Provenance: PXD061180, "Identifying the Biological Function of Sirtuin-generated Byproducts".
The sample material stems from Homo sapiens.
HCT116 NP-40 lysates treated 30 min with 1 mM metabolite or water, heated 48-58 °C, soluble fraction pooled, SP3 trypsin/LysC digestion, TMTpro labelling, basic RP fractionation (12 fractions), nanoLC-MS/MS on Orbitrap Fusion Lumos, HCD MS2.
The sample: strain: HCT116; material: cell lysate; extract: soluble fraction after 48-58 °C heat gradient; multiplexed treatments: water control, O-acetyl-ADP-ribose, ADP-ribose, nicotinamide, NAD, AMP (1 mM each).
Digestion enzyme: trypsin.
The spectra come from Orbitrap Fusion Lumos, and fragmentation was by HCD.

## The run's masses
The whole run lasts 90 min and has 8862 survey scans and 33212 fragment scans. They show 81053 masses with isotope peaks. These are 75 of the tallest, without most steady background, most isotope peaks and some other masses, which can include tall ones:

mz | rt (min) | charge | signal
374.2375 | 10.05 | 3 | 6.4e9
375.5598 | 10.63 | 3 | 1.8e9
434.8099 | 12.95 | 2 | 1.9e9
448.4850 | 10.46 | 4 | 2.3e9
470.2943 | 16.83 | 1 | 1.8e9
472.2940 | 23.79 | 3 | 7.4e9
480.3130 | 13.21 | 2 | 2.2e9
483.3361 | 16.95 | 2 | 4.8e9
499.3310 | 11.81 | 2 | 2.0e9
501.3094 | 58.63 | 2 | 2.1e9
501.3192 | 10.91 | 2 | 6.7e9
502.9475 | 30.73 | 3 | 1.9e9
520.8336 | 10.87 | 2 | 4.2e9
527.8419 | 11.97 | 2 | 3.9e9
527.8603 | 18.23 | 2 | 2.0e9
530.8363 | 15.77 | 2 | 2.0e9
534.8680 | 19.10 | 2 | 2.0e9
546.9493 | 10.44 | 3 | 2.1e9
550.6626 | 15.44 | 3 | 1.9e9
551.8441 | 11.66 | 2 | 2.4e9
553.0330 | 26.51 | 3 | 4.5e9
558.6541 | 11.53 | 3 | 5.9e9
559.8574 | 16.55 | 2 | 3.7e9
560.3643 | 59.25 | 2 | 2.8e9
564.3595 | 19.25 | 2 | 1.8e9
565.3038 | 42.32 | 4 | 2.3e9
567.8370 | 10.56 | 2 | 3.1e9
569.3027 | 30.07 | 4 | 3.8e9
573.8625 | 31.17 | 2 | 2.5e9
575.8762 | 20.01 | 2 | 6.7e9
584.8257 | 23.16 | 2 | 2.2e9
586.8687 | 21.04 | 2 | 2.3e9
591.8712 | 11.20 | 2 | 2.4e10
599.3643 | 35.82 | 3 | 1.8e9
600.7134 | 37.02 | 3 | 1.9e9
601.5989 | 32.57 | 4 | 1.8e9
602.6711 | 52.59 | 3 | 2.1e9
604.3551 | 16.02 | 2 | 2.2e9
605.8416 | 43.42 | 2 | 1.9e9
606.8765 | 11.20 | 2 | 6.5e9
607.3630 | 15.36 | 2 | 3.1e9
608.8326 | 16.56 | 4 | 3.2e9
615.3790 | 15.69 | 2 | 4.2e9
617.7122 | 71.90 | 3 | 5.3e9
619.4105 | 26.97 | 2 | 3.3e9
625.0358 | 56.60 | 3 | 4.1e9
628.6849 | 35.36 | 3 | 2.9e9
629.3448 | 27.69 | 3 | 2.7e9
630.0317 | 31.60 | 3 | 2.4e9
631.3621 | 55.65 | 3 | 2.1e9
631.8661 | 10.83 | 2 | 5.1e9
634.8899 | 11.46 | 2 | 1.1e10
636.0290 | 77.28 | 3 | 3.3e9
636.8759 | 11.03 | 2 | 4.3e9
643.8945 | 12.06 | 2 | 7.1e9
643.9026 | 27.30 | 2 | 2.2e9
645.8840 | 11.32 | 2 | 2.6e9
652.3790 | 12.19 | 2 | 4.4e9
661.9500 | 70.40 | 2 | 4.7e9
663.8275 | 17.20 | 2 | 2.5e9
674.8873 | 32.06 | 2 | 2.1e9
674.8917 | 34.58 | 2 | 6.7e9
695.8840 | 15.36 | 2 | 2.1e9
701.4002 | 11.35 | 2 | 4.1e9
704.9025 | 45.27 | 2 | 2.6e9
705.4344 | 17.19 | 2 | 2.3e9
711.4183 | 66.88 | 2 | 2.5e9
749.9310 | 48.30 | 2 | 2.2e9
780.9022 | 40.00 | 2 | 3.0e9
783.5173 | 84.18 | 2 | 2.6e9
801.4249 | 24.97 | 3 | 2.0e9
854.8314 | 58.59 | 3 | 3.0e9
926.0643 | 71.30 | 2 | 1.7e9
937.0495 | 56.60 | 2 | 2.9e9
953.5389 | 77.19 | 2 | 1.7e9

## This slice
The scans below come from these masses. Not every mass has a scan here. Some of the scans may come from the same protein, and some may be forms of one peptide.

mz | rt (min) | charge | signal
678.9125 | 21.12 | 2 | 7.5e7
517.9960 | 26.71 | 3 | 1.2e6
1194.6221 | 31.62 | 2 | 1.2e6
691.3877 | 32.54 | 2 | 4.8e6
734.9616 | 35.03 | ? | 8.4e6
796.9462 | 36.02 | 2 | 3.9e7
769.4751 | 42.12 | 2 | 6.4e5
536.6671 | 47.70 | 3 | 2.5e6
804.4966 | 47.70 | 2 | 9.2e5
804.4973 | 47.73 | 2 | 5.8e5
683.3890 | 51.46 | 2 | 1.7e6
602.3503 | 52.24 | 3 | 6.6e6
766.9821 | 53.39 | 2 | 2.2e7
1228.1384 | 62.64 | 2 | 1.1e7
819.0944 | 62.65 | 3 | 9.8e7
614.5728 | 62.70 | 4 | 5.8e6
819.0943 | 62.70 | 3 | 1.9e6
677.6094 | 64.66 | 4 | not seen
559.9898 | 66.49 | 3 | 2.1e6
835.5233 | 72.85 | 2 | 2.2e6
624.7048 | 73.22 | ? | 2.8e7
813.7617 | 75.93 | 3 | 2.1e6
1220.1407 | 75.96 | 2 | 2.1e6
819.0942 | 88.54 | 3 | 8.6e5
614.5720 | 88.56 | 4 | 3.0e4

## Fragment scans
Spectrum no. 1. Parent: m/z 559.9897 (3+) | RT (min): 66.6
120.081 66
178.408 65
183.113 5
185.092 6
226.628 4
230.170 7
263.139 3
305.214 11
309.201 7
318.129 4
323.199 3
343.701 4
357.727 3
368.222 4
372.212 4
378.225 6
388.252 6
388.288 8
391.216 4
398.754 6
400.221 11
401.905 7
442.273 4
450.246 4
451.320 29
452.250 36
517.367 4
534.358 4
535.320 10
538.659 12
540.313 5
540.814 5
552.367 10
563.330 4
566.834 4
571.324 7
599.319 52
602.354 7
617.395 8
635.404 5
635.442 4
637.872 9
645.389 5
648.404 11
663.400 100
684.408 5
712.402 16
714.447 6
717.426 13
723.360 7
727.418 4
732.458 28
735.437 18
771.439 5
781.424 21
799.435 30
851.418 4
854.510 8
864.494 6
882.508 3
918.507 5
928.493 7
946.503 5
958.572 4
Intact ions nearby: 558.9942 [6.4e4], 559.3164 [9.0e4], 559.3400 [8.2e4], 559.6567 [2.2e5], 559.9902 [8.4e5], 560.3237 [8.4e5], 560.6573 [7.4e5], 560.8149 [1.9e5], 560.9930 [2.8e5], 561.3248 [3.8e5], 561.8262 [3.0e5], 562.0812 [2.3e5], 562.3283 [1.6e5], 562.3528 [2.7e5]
Rank 1: [TMTpro]-M[Oxidation]FLSFPT[Dehydrated]TK[TMTpro]
ID confidence: 75%
Close rivals: [TMTpro]-M[Oxidation]FLSFPTT[Dehydrated]K[TMTpro] (confidence 15%)
Protein: Hemoglobin subunit alpha (HBA1, P69905) (or a close relative)
Peak annotations, taking the likeliest candidate: 451.320 = y1, 552.367 = y2, 635.404 = y3, 732.458 = y4, 452.250 = b1, 599.319 = b2, 712.402 = b3, 799.435 = b4, 946.503 = b5, 534.358 = y2-18, 617.395 = y3-18, 309.201 = y3-18^2+, 714.447 = y4-18, 357.727 = y4-18^2+, 535.320 = b2-64, 648.404 = b3-64, 735.437 = b4-64, 781.424 = b4-18, 882.508 = b5-64, 928.493 = b5-18, 571.324 = a2, 684.408 = a3, 771.439 = a4, 918.507 = a5, 538.659 = p-64^3+, 185.092 = internal T[Dehydrated]T, 120.081 = imm. F, 305.214 = cleaved tag

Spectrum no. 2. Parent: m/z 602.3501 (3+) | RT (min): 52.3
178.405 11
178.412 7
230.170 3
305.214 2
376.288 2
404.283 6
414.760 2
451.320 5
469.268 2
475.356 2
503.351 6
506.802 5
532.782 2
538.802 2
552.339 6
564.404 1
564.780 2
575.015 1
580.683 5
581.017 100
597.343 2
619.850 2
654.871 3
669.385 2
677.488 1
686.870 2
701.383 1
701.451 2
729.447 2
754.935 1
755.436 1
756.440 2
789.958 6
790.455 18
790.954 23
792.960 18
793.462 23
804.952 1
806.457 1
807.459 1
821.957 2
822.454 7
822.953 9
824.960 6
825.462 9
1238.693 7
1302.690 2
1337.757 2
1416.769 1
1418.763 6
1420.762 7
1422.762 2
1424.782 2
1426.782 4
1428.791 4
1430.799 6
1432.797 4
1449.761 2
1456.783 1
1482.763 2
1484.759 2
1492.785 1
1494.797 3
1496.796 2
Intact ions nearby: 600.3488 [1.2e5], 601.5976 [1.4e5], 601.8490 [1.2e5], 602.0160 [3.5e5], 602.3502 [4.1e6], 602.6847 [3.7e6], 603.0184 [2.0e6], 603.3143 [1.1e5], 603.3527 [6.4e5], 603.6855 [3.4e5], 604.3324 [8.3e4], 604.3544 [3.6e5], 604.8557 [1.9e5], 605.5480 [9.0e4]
Rank 1: [TMTpro]-VVPEM[Oxidation]TEILK[TMTpro], carrying a sodium ion in place of a proton (+21.982 Da) at an undetermined site
ID confidence: 40%
Protein: Electron transfer flavoprotein subunit alpha, mitochondrial (ETFA, P13804), if the peptide is right
Peak annotations: 451.320 = y1, 564.404 = y2, 677.488 = y3, 414.760 = y4^2+, 538.802 = y6^2+, 1302.690 = y8, 701.383 = y9^2+, 404.283 = b1, 503.351 = b2, 729.447 = b4, 506.802 = y6-64^2+, 1238.693 = y8-64, 1337.757 = y9-64, 669.385 = y9-64^2+, 376.288 = a1, 475.356 = a2, 701.451 = a4, 581.017 = p-64^3+, 305.214 = cleaved tag

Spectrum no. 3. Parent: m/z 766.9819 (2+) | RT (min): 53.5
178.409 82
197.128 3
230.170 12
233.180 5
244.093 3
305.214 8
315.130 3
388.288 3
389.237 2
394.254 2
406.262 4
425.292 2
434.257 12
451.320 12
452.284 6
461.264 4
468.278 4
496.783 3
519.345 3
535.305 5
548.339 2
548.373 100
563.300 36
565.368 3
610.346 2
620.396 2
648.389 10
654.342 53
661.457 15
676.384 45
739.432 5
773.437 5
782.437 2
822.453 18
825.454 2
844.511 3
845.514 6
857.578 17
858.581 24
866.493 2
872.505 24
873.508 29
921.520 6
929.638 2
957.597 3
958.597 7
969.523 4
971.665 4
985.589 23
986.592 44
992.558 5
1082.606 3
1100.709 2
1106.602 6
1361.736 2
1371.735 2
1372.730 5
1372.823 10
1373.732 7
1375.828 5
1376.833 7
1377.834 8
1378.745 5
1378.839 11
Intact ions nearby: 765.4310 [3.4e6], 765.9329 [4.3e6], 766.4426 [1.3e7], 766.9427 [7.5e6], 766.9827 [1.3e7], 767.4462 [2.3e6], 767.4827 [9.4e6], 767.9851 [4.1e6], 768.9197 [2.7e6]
Rank 1: [TMTpro]-EELPVIPK[TMTpro]
ID confidence: 99%
Protein: Coiled-coil domain-containing protein 86 (CCDC86, Q9H6F5)
Peak annotations: 451.320 = y1, 548.373 = y2, 661.457 = y3, 857.578 = y5, 434.257 = b1, 563.300 = b2, 676.384 = b3, 773.437 = b4, 872.505 = b5, 985.589 = b6, 406.262 = a1, 535.305 = a2, 648.389 = a3, 844.511 = a5, 957.597 = a6, 197.128 = internal PV, 305.214 = cleaved tag

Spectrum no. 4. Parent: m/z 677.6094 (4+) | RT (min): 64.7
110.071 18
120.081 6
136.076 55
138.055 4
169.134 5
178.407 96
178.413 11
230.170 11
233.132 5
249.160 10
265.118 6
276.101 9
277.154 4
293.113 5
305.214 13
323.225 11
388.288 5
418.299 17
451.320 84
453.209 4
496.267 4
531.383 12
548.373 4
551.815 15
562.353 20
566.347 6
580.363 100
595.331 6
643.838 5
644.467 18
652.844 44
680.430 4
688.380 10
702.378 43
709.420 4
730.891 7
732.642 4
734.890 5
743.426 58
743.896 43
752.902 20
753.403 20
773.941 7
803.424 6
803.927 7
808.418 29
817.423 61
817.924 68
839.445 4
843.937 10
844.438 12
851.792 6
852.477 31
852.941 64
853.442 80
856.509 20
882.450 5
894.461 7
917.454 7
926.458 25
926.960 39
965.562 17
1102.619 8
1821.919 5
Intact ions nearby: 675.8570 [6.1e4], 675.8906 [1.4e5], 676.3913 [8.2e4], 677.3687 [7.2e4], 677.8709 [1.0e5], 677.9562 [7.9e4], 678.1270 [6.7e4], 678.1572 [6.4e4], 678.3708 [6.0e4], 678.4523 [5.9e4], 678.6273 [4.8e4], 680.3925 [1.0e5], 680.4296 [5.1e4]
Rank 1: [TMTpro]-LYVGDLHSDVTEAM[Oxidation]LYEK[TMTpro]
ID confidence: 99%
Protein: Polyadenylate-binding protein 4 (PABPC4, Q13310)
Peak annotations: 451.320 = y1, 580.363 = y2, 743.426 = y3, 856.509 = y4, 418.299 = b1, 680.430 = b3, 852.477 = b5, 965.562 = b6, 1102.619 = b7, 551.815 = b7^2+, 595.331 = b8^2+, 652.844 = b9^2+, 702.378 = b10^2+, 752.902 = b11^2+, 817.423 = b12^2+, 852.941 = b13^2+, 926.458 = b14^2+, 562.353 = y2-18, 643.838 = b9-18^2+, 743.896 = b11-18^2+, 808.418 = b12-18^2+, 843.937 = b13-18^2+, 917.454 = b14-18^2+, 249.160 = internal LY-28, 265.118 = internal YE-28, 277.154 = internal LY, 293.113 = internal YE, 453.209 = internal DLHS, 110.071 = imm. H, 136.076 = imm. Y, 305.214 = cleaved tag, 753.403 = b11^2+ 13C, 817.924 = b12^2+ 13C, 844.438 = b13-18^2+ 13C, 853.442 = b13^2+ 13C, 926.960 = b14^2+ 13C

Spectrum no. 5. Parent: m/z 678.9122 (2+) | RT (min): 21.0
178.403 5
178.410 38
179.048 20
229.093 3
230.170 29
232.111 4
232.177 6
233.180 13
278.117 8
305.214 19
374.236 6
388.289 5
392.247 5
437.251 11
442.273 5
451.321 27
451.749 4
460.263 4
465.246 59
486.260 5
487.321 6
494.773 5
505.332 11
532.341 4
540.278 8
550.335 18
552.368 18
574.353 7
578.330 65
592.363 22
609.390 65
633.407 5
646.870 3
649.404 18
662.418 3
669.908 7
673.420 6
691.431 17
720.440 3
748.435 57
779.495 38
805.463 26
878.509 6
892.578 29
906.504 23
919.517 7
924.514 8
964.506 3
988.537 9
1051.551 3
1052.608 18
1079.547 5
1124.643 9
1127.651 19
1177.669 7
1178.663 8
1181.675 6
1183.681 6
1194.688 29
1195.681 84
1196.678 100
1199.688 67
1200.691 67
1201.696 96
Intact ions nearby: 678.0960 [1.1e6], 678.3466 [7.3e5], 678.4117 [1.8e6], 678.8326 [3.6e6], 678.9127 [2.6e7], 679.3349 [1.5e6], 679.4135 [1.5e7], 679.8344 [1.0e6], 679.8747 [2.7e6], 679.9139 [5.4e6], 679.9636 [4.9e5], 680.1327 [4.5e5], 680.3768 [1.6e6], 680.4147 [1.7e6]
Rank 1: [TMTpro]-C[Carbamidomethyl]LVAGTK[TMTpro]
ID confidence: 95%
Protein: Electron transfer flavoprotein subunit alpha, mitochondrial (ETFA, P13804)
Peak annotations: 451.321 = y1, 552.368 = y2, 609.390 = y3, 779.495 = y5, 892.578 = y6, 465.246 = b1, 578.330 = b2, 748.435 = b4, 805.463 = b5, 906.504 = b6, 592.363 = y3-17, 662.418 = y4-18, 437.251 = a1, 550.335 = a2, 649.404 = a3, 720.440 = a4, 878.509 = a6, 669.908 = p-18^2+, 305.214 = cleaved tag

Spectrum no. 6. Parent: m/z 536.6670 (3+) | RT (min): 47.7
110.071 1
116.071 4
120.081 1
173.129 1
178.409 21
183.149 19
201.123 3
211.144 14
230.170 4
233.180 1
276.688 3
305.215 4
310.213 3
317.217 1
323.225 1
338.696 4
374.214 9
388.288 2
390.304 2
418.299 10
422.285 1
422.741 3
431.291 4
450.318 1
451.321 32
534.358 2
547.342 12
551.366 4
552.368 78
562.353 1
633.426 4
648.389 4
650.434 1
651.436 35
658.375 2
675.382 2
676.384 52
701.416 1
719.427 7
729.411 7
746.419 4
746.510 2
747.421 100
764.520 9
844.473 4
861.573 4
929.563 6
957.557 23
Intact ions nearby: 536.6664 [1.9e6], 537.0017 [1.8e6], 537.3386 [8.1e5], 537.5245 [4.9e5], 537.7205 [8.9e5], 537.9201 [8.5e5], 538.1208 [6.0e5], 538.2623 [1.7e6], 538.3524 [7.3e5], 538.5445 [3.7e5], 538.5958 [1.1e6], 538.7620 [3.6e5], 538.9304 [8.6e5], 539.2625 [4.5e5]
Rank 1: [TMTpro]-LEEAPLVTK[TMTpro]
ID confidence: 99%
Protein: Tether containing UBX domain for GLUT4 (ASPSCR1, Q9BZE9)
Peak annotations: 451.321 = y1, 552.368 = y2, 276.688 = y2^2+, 651.436 = y3, 764.520 = y4, 861.573 = y5, 431.291 = y5^2+, 418.299 = b1, 547.342 = b2, 676.384 = b3, 747.421 = b4, 844.473 = b5, 957.557 = b6, 534.358 = y2-18, 633.426 = y3-18, 317.217 = y3-18^2+, 746.510 = y4-18, 422.285 = y5-18^2+, 658.375 = b3-18, 729.411 = b4-18, 390.304 = a1, 648.389 = a3, 719.427 = a4, 929.563 = a6, 173.129 = internal VT-28, 183.149 = internal PL-28, 201.123 = internal VT, 211.144 = internal PL, 310.213 = internal PLV, 305.215 = cleaved tag

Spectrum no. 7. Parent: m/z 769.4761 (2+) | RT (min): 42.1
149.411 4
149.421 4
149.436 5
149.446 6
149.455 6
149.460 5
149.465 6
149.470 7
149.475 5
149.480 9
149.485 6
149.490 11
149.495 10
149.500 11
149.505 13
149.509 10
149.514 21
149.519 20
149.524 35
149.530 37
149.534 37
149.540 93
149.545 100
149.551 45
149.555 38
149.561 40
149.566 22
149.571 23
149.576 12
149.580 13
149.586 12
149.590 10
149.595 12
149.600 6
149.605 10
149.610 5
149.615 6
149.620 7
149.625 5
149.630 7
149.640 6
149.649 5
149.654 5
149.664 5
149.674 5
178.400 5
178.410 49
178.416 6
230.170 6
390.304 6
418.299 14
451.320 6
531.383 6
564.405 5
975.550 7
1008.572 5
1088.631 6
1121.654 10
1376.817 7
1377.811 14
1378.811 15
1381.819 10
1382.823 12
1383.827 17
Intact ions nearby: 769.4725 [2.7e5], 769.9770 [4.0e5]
Rank 1: no peptide assigned

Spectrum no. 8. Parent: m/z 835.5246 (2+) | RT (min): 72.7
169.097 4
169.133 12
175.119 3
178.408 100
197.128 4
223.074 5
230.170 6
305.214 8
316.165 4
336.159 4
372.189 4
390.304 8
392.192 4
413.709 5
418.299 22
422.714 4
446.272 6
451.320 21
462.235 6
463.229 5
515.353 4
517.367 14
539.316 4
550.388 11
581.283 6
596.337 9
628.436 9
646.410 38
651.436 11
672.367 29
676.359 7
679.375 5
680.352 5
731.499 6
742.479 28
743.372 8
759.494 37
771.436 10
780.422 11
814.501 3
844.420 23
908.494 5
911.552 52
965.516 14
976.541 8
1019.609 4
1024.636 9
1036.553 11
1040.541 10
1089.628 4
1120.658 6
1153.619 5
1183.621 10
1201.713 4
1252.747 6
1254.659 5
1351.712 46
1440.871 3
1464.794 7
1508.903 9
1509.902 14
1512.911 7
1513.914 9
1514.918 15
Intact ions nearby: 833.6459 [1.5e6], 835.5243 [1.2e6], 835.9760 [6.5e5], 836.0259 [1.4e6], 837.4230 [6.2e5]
Rank 1: [TMTpro]-LVELPYTVK[TMTpro]
ID confidence: 99%
Protein: tRNA N6-adenosine threonylcarbamoyltransferase (OSGEP, Q9NPF4)
Peak annotations: 451.320 = y1, 550.388 = y2, 651.436 = y3, 814.501 = y4, 911.552 = y5, 1024.636 = y6, 1252.747 = y8, 418.299 = b1, 517.367 = b2, 646.410 = b3, 759.494 = b4, 1019.609 = b6, 1120.658 = b7, 1201.713 = b8-18, 390.304 = a1, 731.499 = a4, 305.214 = cleaved tag
Probable second peptide in the scan: [TMTpro]-SFGM[Oxidation]TPVLPAFAGHVPEAVTR, 3+, precursor 835.45. Ions: 175.119 = y1, 446.272 = y4, 539.316 = b2, 596.337 = b3, 672.367 = y6, 743.372 = b4, 771.436 = y7, 844.420 = b5, 908.494 = y8, 965.516 = y9, 1036.553 = y10, 1040.541 = b7, 1153.619 = b8, 1183.621 = y11, 1254.659 = y12, 1351.712 = y13, 1464.794 = y14

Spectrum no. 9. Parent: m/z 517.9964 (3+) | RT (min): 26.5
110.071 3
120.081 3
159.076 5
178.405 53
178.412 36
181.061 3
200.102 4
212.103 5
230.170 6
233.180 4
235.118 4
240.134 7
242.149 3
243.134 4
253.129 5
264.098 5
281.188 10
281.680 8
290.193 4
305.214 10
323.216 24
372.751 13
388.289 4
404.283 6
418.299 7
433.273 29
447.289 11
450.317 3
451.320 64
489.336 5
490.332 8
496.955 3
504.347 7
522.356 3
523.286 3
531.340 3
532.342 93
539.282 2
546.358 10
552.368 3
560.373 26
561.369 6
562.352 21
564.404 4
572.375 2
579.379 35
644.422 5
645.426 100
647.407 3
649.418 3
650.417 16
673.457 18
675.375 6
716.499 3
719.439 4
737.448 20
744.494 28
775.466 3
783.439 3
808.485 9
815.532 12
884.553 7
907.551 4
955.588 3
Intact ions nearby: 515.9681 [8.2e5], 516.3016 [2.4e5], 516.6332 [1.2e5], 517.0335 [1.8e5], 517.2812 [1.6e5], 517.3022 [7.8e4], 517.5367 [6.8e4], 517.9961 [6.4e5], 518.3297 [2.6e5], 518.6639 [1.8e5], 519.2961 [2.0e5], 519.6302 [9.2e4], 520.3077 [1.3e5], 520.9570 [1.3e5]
Rank 1: [TMTpro]-QVLVASAQK[TMTpro]
ID confidence: 99%
Protein: Histidine--tRNA ligase, cytoplasmic (HARS1, P12081)
Peak annotations: 451.320 = y1, 579.379 = y2, 290.193 = y2^2+, 650.417 = y3, 737.448 = y4, 808.485 = y5, 907.551 = y6, 433.273 = b1, 532.342 = b2, 645.426 = b3, 744.494 = b4, 815.532 = b5, 561.369 = y2-18, 562.352 = y2-17, 281.680 = y2-17^2+, 719.439 = y4-18, 884.553 = b6-18, 955.588 = b7-18, 504.347 = a2, 716.499 = a4, 159.076 = internal AS, 200.102 = internal AQ, 305.214 = cleaved tag

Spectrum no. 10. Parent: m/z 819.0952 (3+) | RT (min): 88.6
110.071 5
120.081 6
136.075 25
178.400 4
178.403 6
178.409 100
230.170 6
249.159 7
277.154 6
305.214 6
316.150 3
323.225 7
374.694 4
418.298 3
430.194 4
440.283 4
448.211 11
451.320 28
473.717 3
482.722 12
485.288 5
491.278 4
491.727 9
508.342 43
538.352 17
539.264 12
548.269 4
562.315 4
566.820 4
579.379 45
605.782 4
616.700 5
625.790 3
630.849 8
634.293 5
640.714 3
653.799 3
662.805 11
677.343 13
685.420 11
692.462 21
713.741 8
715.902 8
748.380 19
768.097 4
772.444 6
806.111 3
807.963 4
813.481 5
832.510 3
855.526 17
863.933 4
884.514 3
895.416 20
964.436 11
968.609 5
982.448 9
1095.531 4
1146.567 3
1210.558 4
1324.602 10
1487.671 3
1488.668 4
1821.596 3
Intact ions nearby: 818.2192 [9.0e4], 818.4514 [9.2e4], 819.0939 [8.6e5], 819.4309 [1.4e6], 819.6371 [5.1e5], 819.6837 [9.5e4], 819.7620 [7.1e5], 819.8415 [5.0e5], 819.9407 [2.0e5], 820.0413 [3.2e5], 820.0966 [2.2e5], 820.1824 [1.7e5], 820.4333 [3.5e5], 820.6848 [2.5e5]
Rank 1: [TMTpro]-GEADAM[Oxidation]SLDGGYLYIAGK[TMTpro]
ID confidence: 99%
Protein: Serotransferrin (TF, Q29443, Bos taurus), a common contaminant
Peak annotations: 451.320 = y1, 508.342 = y2, 579.379 = y3, 692.462 = y4, 855.526 = y5, 968.609 = y6, 491.278 = b2, 562.315 = b3, 677.343 = b4, 748.380 = b5, 895.416 = b6, 982.448 = b7, 1095.531 = b8, 1210.558 = b9, 1324.602 = b11, 1487.671 = b12, 964.436 = b7-18, 1146.567 = b9-64, 249.159 = internal YL-28, 277.154 = internal YL, 316.150 = internal SLD, 136.075 = imm. Y, 305.214 = cleaved tag, 1488.668 = b12 13C

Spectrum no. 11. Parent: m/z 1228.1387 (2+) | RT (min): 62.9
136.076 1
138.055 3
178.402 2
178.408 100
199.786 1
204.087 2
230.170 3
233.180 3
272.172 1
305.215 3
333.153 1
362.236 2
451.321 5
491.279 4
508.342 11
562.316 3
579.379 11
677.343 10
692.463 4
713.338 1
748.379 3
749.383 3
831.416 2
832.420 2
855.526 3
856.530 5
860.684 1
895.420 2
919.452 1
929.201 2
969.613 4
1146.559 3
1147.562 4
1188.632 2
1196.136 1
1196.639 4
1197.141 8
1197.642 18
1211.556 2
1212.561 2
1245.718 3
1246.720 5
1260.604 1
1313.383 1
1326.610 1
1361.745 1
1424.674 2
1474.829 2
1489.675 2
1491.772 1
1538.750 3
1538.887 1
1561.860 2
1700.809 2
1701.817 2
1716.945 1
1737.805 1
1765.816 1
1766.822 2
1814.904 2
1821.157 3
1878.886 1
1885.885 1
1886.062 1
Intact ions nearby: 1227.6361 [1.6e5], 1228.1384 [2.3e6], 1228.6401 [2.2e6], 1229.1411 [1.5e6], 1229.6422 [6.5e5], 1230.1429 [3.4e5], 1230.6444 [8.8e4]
The same neutral mass as scan 10, in a different charge state, but 26 min earlier. Recurring here: that scan's b4, b5, b6, y1, y2, y3, y4 and y5.
Rank 1: [TMTpro]-GEADAM[Oxidation]SLDGGYLYIAGK[TMTpro]
ID confidence: 99%
Protein: Serotransferrin (TF, Q29443, Bos taurus), a common contaminant
Peak annotations: 451.321 = y1, 508.342 = y2, 579.379 = y3, 692.463 = y4, 855.526 = y5, 1245.718 = y9, 362.236 = b1, 491.279 = b2, 562.316 = b3, 677.343 = b4, 748.379 = b5, 895.420 = b6, 831.416 = b6-64, 1146.559 = b9-64, 1260.604 = b11-64, 1196.136 = p-64^2+, 136.076 = imm. Y, 305.215 = cleaved tag, 1246.720 = y9 13C

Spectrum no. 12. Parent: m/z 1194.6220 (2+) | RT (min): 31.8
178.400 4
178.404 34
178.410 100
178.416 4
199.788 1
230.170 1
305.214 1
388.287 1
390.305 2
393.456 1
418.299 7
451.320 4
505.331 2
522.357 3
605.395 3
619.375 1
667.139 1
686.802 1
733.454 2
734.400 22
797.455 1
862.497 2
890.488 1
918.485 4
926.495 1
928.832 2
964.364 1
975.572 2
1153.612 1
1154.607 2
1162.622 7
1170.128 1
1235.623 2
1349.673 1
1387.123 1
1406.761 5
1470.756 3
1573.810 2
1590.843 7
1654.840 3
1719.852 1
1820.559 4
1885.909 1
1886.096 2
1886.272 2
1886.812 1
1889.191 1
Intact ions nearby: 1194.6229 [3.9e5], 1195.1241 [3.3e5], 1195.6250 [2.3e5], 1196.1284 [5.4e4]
Rank 1: [TMTpro]-ISNDPSPGYNIEQM[Oxidation]AK[TMTpro]
ID confidence: 99%
Protein: tRNA N6-adenosine threonylcarbamoyltransferase (OSGEP, Q9NPF4)
Peak annotations: 451.320 = y1, 522.357 = y2, 797.455 = y4, 926.495 = y5, 1153.612 = y7, 1470.756 = y10, 1654.840 = y12, 418.299 = b1, 505.331 = b2, 619.375 = b3, 734.400 = b4, 918.485 = b6, 1235.623 = b9, 1349.673 = b10, 1719.852 = b13, 605.395 = y3-64, 733.454 = y4-64, 862.497 = y5-64, 1406.761 = y10-64, 1590.843 = y12-64, 390.305 = a1, 890.488 = a6, 1162.622 = p-64^2+, 305.214 = cleaved tag, 1154.607 = y7 13C

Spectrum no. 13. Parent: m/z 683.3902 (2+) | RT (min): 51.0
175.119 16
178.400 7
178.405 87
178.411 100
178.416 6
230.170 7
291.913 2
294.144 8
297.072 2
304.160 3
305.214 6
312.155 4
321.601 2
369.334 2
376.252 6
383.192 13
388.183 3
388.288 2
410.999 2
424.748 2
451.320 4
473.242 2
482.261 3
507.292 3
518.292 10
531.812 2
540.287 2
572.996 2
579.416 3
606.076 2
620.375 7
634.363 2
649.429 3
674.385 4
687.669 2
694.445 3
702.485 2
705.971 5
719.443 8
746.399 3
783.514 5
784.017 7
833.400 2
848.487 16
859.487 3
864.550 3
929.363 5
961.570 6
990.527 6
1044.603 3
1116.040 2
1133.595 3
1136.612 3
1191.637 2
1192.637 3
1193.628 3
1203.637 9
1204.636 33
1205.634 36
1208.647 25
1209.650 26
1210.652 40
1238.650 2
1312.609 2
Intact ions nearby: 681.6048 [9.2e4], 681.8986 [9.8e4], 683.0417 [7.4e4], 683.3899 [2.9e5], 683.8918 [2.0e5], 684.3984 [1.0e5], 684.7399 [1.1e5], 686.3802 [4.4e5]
Rank 1: [TMTpro]-AMLVEITER
ID confidence: 99%
Protein: tRNA N6-adenosine threonylcarbamoyltransferase (OSGEP, Q9NPF4)
Peak annotations: 175.119 = y1, 304.160 = y2, 518.292 = y4, 746.399 = y6, 859.487 = y7, 990.527 = y8, 376.252 = b1, 507.292 = b2, 620.375 = b3, 719.443 = b4, 848.487 = b5, 961.570 = b6, 388.183 = y3-17, 1044.603 = b7-18, 674.385 = p-18^2+, 305.214 = cleaved tag

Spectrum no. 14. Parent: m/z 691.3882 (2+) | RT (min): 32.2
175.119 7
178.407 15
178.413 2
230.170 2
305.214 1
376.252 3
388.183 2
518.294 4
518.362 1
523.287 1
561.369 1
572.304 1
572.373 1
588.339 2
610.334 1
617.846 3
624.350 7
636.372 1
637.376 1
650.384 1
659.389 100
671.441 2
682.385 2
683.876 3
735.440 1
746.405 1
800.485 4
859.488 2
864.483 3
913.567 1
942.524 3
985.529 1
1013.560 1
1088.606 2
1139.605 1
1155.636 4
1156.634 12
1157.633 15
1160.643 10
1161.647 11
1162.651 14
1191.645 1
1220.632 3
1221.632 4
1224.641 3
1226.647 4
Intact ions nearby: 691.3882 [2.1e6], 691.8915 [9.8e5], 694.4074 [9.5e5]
Compared with scan 13, this peptide measures about 16.00 Da heavier. Shared peaks include scan 13's b1, y1, y4, y6 and y7. Moved by the same mass: that scan's b2 to 523.287, b3 to 636.372, b4 to 735.440, b5 to 864.483.
Rank 1: [TMTpro]-AM[Oxidation]LVEITER
ID confidence: 90%
Protein: tRNA N6-adenosine threonylcarbamoyltransferase (OSGEP, Q9NPF4)
Peak annotations: 175.119 = y1, 518.294 = y4, 746.405 = y6, 859.488 = y7, 376.252 = b1, 523.287 = b2, 636.372 = b3, 735.440 = b4, 864.483 = b5, 388.183 = y3-17, 942.524 = y8-64, 572.373 = b3-64, 671.441 = b4-64, 800.485 = b5-64, 913.567 = b6-64, 659.389 = p-64^2+, 682.385 = p-18^2+, 305.214 = cleaved tag

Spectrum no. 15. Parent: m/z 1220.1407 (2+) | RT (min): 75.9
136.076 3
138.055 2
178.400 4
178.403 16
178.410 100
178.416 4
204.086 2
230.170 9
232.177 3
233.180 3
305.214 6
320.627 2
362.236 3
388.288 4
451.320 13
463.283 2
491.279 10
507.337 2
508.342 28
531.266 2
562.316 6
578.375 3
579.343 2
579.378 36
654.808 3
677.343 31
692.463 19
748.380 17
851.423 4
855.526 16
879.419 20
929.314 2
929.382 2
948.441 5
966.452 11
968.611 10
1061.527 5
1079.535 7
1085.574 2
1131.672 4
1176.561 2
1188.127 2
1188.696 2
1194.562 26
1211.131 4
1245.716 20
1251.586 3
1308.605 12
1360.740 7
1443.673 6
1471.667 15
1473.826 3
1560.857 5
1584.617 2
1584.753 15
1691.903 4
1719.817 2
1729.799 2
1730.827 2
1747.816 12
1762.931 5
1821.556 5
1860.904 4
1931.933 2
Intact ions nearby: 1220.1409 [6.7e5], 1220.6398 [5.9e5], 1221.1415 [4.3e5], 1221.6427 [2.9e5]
Against scan 11, the neutral mass is about 16.00 Da lighter. Recurring here: that scan's b4, b5, y1, y2, y3, y4, y5 and y9. Shifted by that mass: that scan's b6 to 879.419.
Rank 1: [TMTpro]-GEADAMSLDGGYLYIAGK[TMTpro]
ID confidence: 99%
Protein: Serotransferrin (TF, Q29443, Bos taurus), a common contaminant
Peak annotations: 451.320 = y1, 508.342 = y2, 579.378 = y3, 692.463 = y4, 855.526 = y5, 968.611 = y6, 1131.672 = y7, 1188.696 = y8, 1245.716 = y9, 1360.740 = y10, 1473.826 = y11, 1560.857 = y12, 1691.903 = y13, 1762.931 = y14, 362.236 = b1, 491.279 = b2, 562.316 = b3, 677.343 = b4, 748.380 = b5, 879.419 = b6, 966.452 = b7, 1079.535 = b8, 1194.562 = b9, 1251.586 = b10, 1308.605 = b11, 1471.667 = b12, 1584.753 = b13, 1747.816 = b14, 1860.904 = b15, 1931.933 = b16, 948.441 = b7-18, 1061.527 = b8-18, 1176.561 = b9-18, 1729.799 = b14-18, 463.283 = a2, 851.423 = a6, 1443.673 = a12, 1719.817 = a14, 1211.131 = p-18^2+, 136.076 = imm. Y, 305.214 = cleaved tag

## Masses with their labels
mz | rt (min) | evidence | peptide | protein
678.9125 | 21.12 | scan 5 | [TMTpro]-C[Carbamidomethyl]LVAGTK[TMTpro] | ETFA
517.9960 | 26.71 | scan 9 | [TMTpro]-QVLVASAQK[TMTpro] | HARS1
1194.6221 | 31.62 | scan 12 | [TMTpro]-ISNDPSPGYNIEQM[Oxidation]AK[TMTpro] | OSGEP
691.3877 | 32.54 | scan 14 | [TMTpro]-AM[Oxidation]LVEITER | OSGEP
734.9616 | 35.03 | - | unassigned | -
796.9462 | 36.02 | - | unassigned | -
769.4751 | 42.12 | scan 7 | unassigned | -
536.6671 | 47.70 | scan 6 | [TMTpro]-LEEAPLVTK[TMTpro] | ASPSCR1
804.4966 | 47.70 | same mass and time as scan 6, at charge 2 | [TMTpro]-LEEAPLVTK[TMTpro] | ASPSCR1
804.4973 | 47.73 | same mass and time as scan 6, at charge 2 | [TMTpro]-LEEAPLVTK[TMTpro] | ASPSCR1
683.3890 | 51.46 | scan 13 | [TMTpro]-AMLVEITER | OSGEP
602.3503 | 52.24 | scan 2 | [TMTpro]-VVPEM[Oxidation]TEILK[TMTpro] and a sodium ion in place of a proton (+21.982 Da), position not fixed by the fragments (only a guess) | ETFA, if the peptide is right
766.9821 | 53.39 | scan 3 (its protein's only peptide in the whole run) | [TMTpro]-EELPVIPK[TMTpro] | CCDC86 (rests on one peptide)
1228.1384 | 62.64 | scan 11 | [TMTpro]-GEADAM[Oxidation]SLDGGYLYIAGK[TMTpro] | TF of Bos taurus, a contaminant
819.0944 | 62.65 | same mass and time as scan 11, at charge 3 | [TMTpro]-GEADAM[Oxidation]SLDGGYLYIAGK[TMTpro] | TF of Bos taurus, a contaminant
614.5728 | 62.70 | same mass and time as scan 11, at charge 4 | [TMTpro]-GEADAM[Oxidation]SLDGGYLYIAGK[TMTpro] | TF of Bos taurus, a contaminant
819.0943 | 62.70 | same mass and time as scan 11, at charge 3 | [TMTpro]-GEADAM[Oxidation]SLDGGYLYIAGK[TMTpro] | TF of Bos taurus, a contaminant
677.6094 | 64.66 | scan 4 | [TMTpro]-LYVGDLHSDVTEAM[Oxidation]LYEK[TMTpro] | PABPC4
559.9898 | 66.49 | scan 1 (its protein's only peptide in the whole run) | [TMTpro]-M[Oxidation]FLSFPT[Dehydrated]TK[TMTpro] (site uncertain) | HBA1 (or a close relative) (rests on one peptide)
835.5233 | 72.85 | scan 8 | [TMTpro]-LVELPYTVK[TMTpro] | OSGEP
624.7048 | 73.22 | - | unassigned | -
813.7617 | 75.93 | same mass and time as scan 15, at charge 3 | [TMTpro]-GEADAMSLDGGYLYIAGK[TMTpro] | TF of Bos taurus, a contaminant
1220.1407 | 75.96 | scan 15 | [TMTpro]-GEADAMSLDGGYLYIAGK[TMTpro] | TF of Bos taurus, a contaminant
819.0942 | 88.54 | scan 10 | [TMTpro]-GEADAM[Oxidation]SLDGGYLYIAGK[TMTpro] | TF of Bos taurus, a contaminant
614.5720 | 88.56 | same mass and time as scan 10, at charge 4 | [TMTpro]-GEADAM[Oxidation]SLDGGYLYIAGK[TMTpro] | TF of Bos taurus, a contaminant

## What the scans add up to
- Scans 8, 12, 13 and 14: 3 peptides of tRNA N6-adenosine threonylcarbamoyltransferase (OSGEP, Q9NPF4). These scans cover residues 170-185, 190-198 and 239-247 of its 335 residues.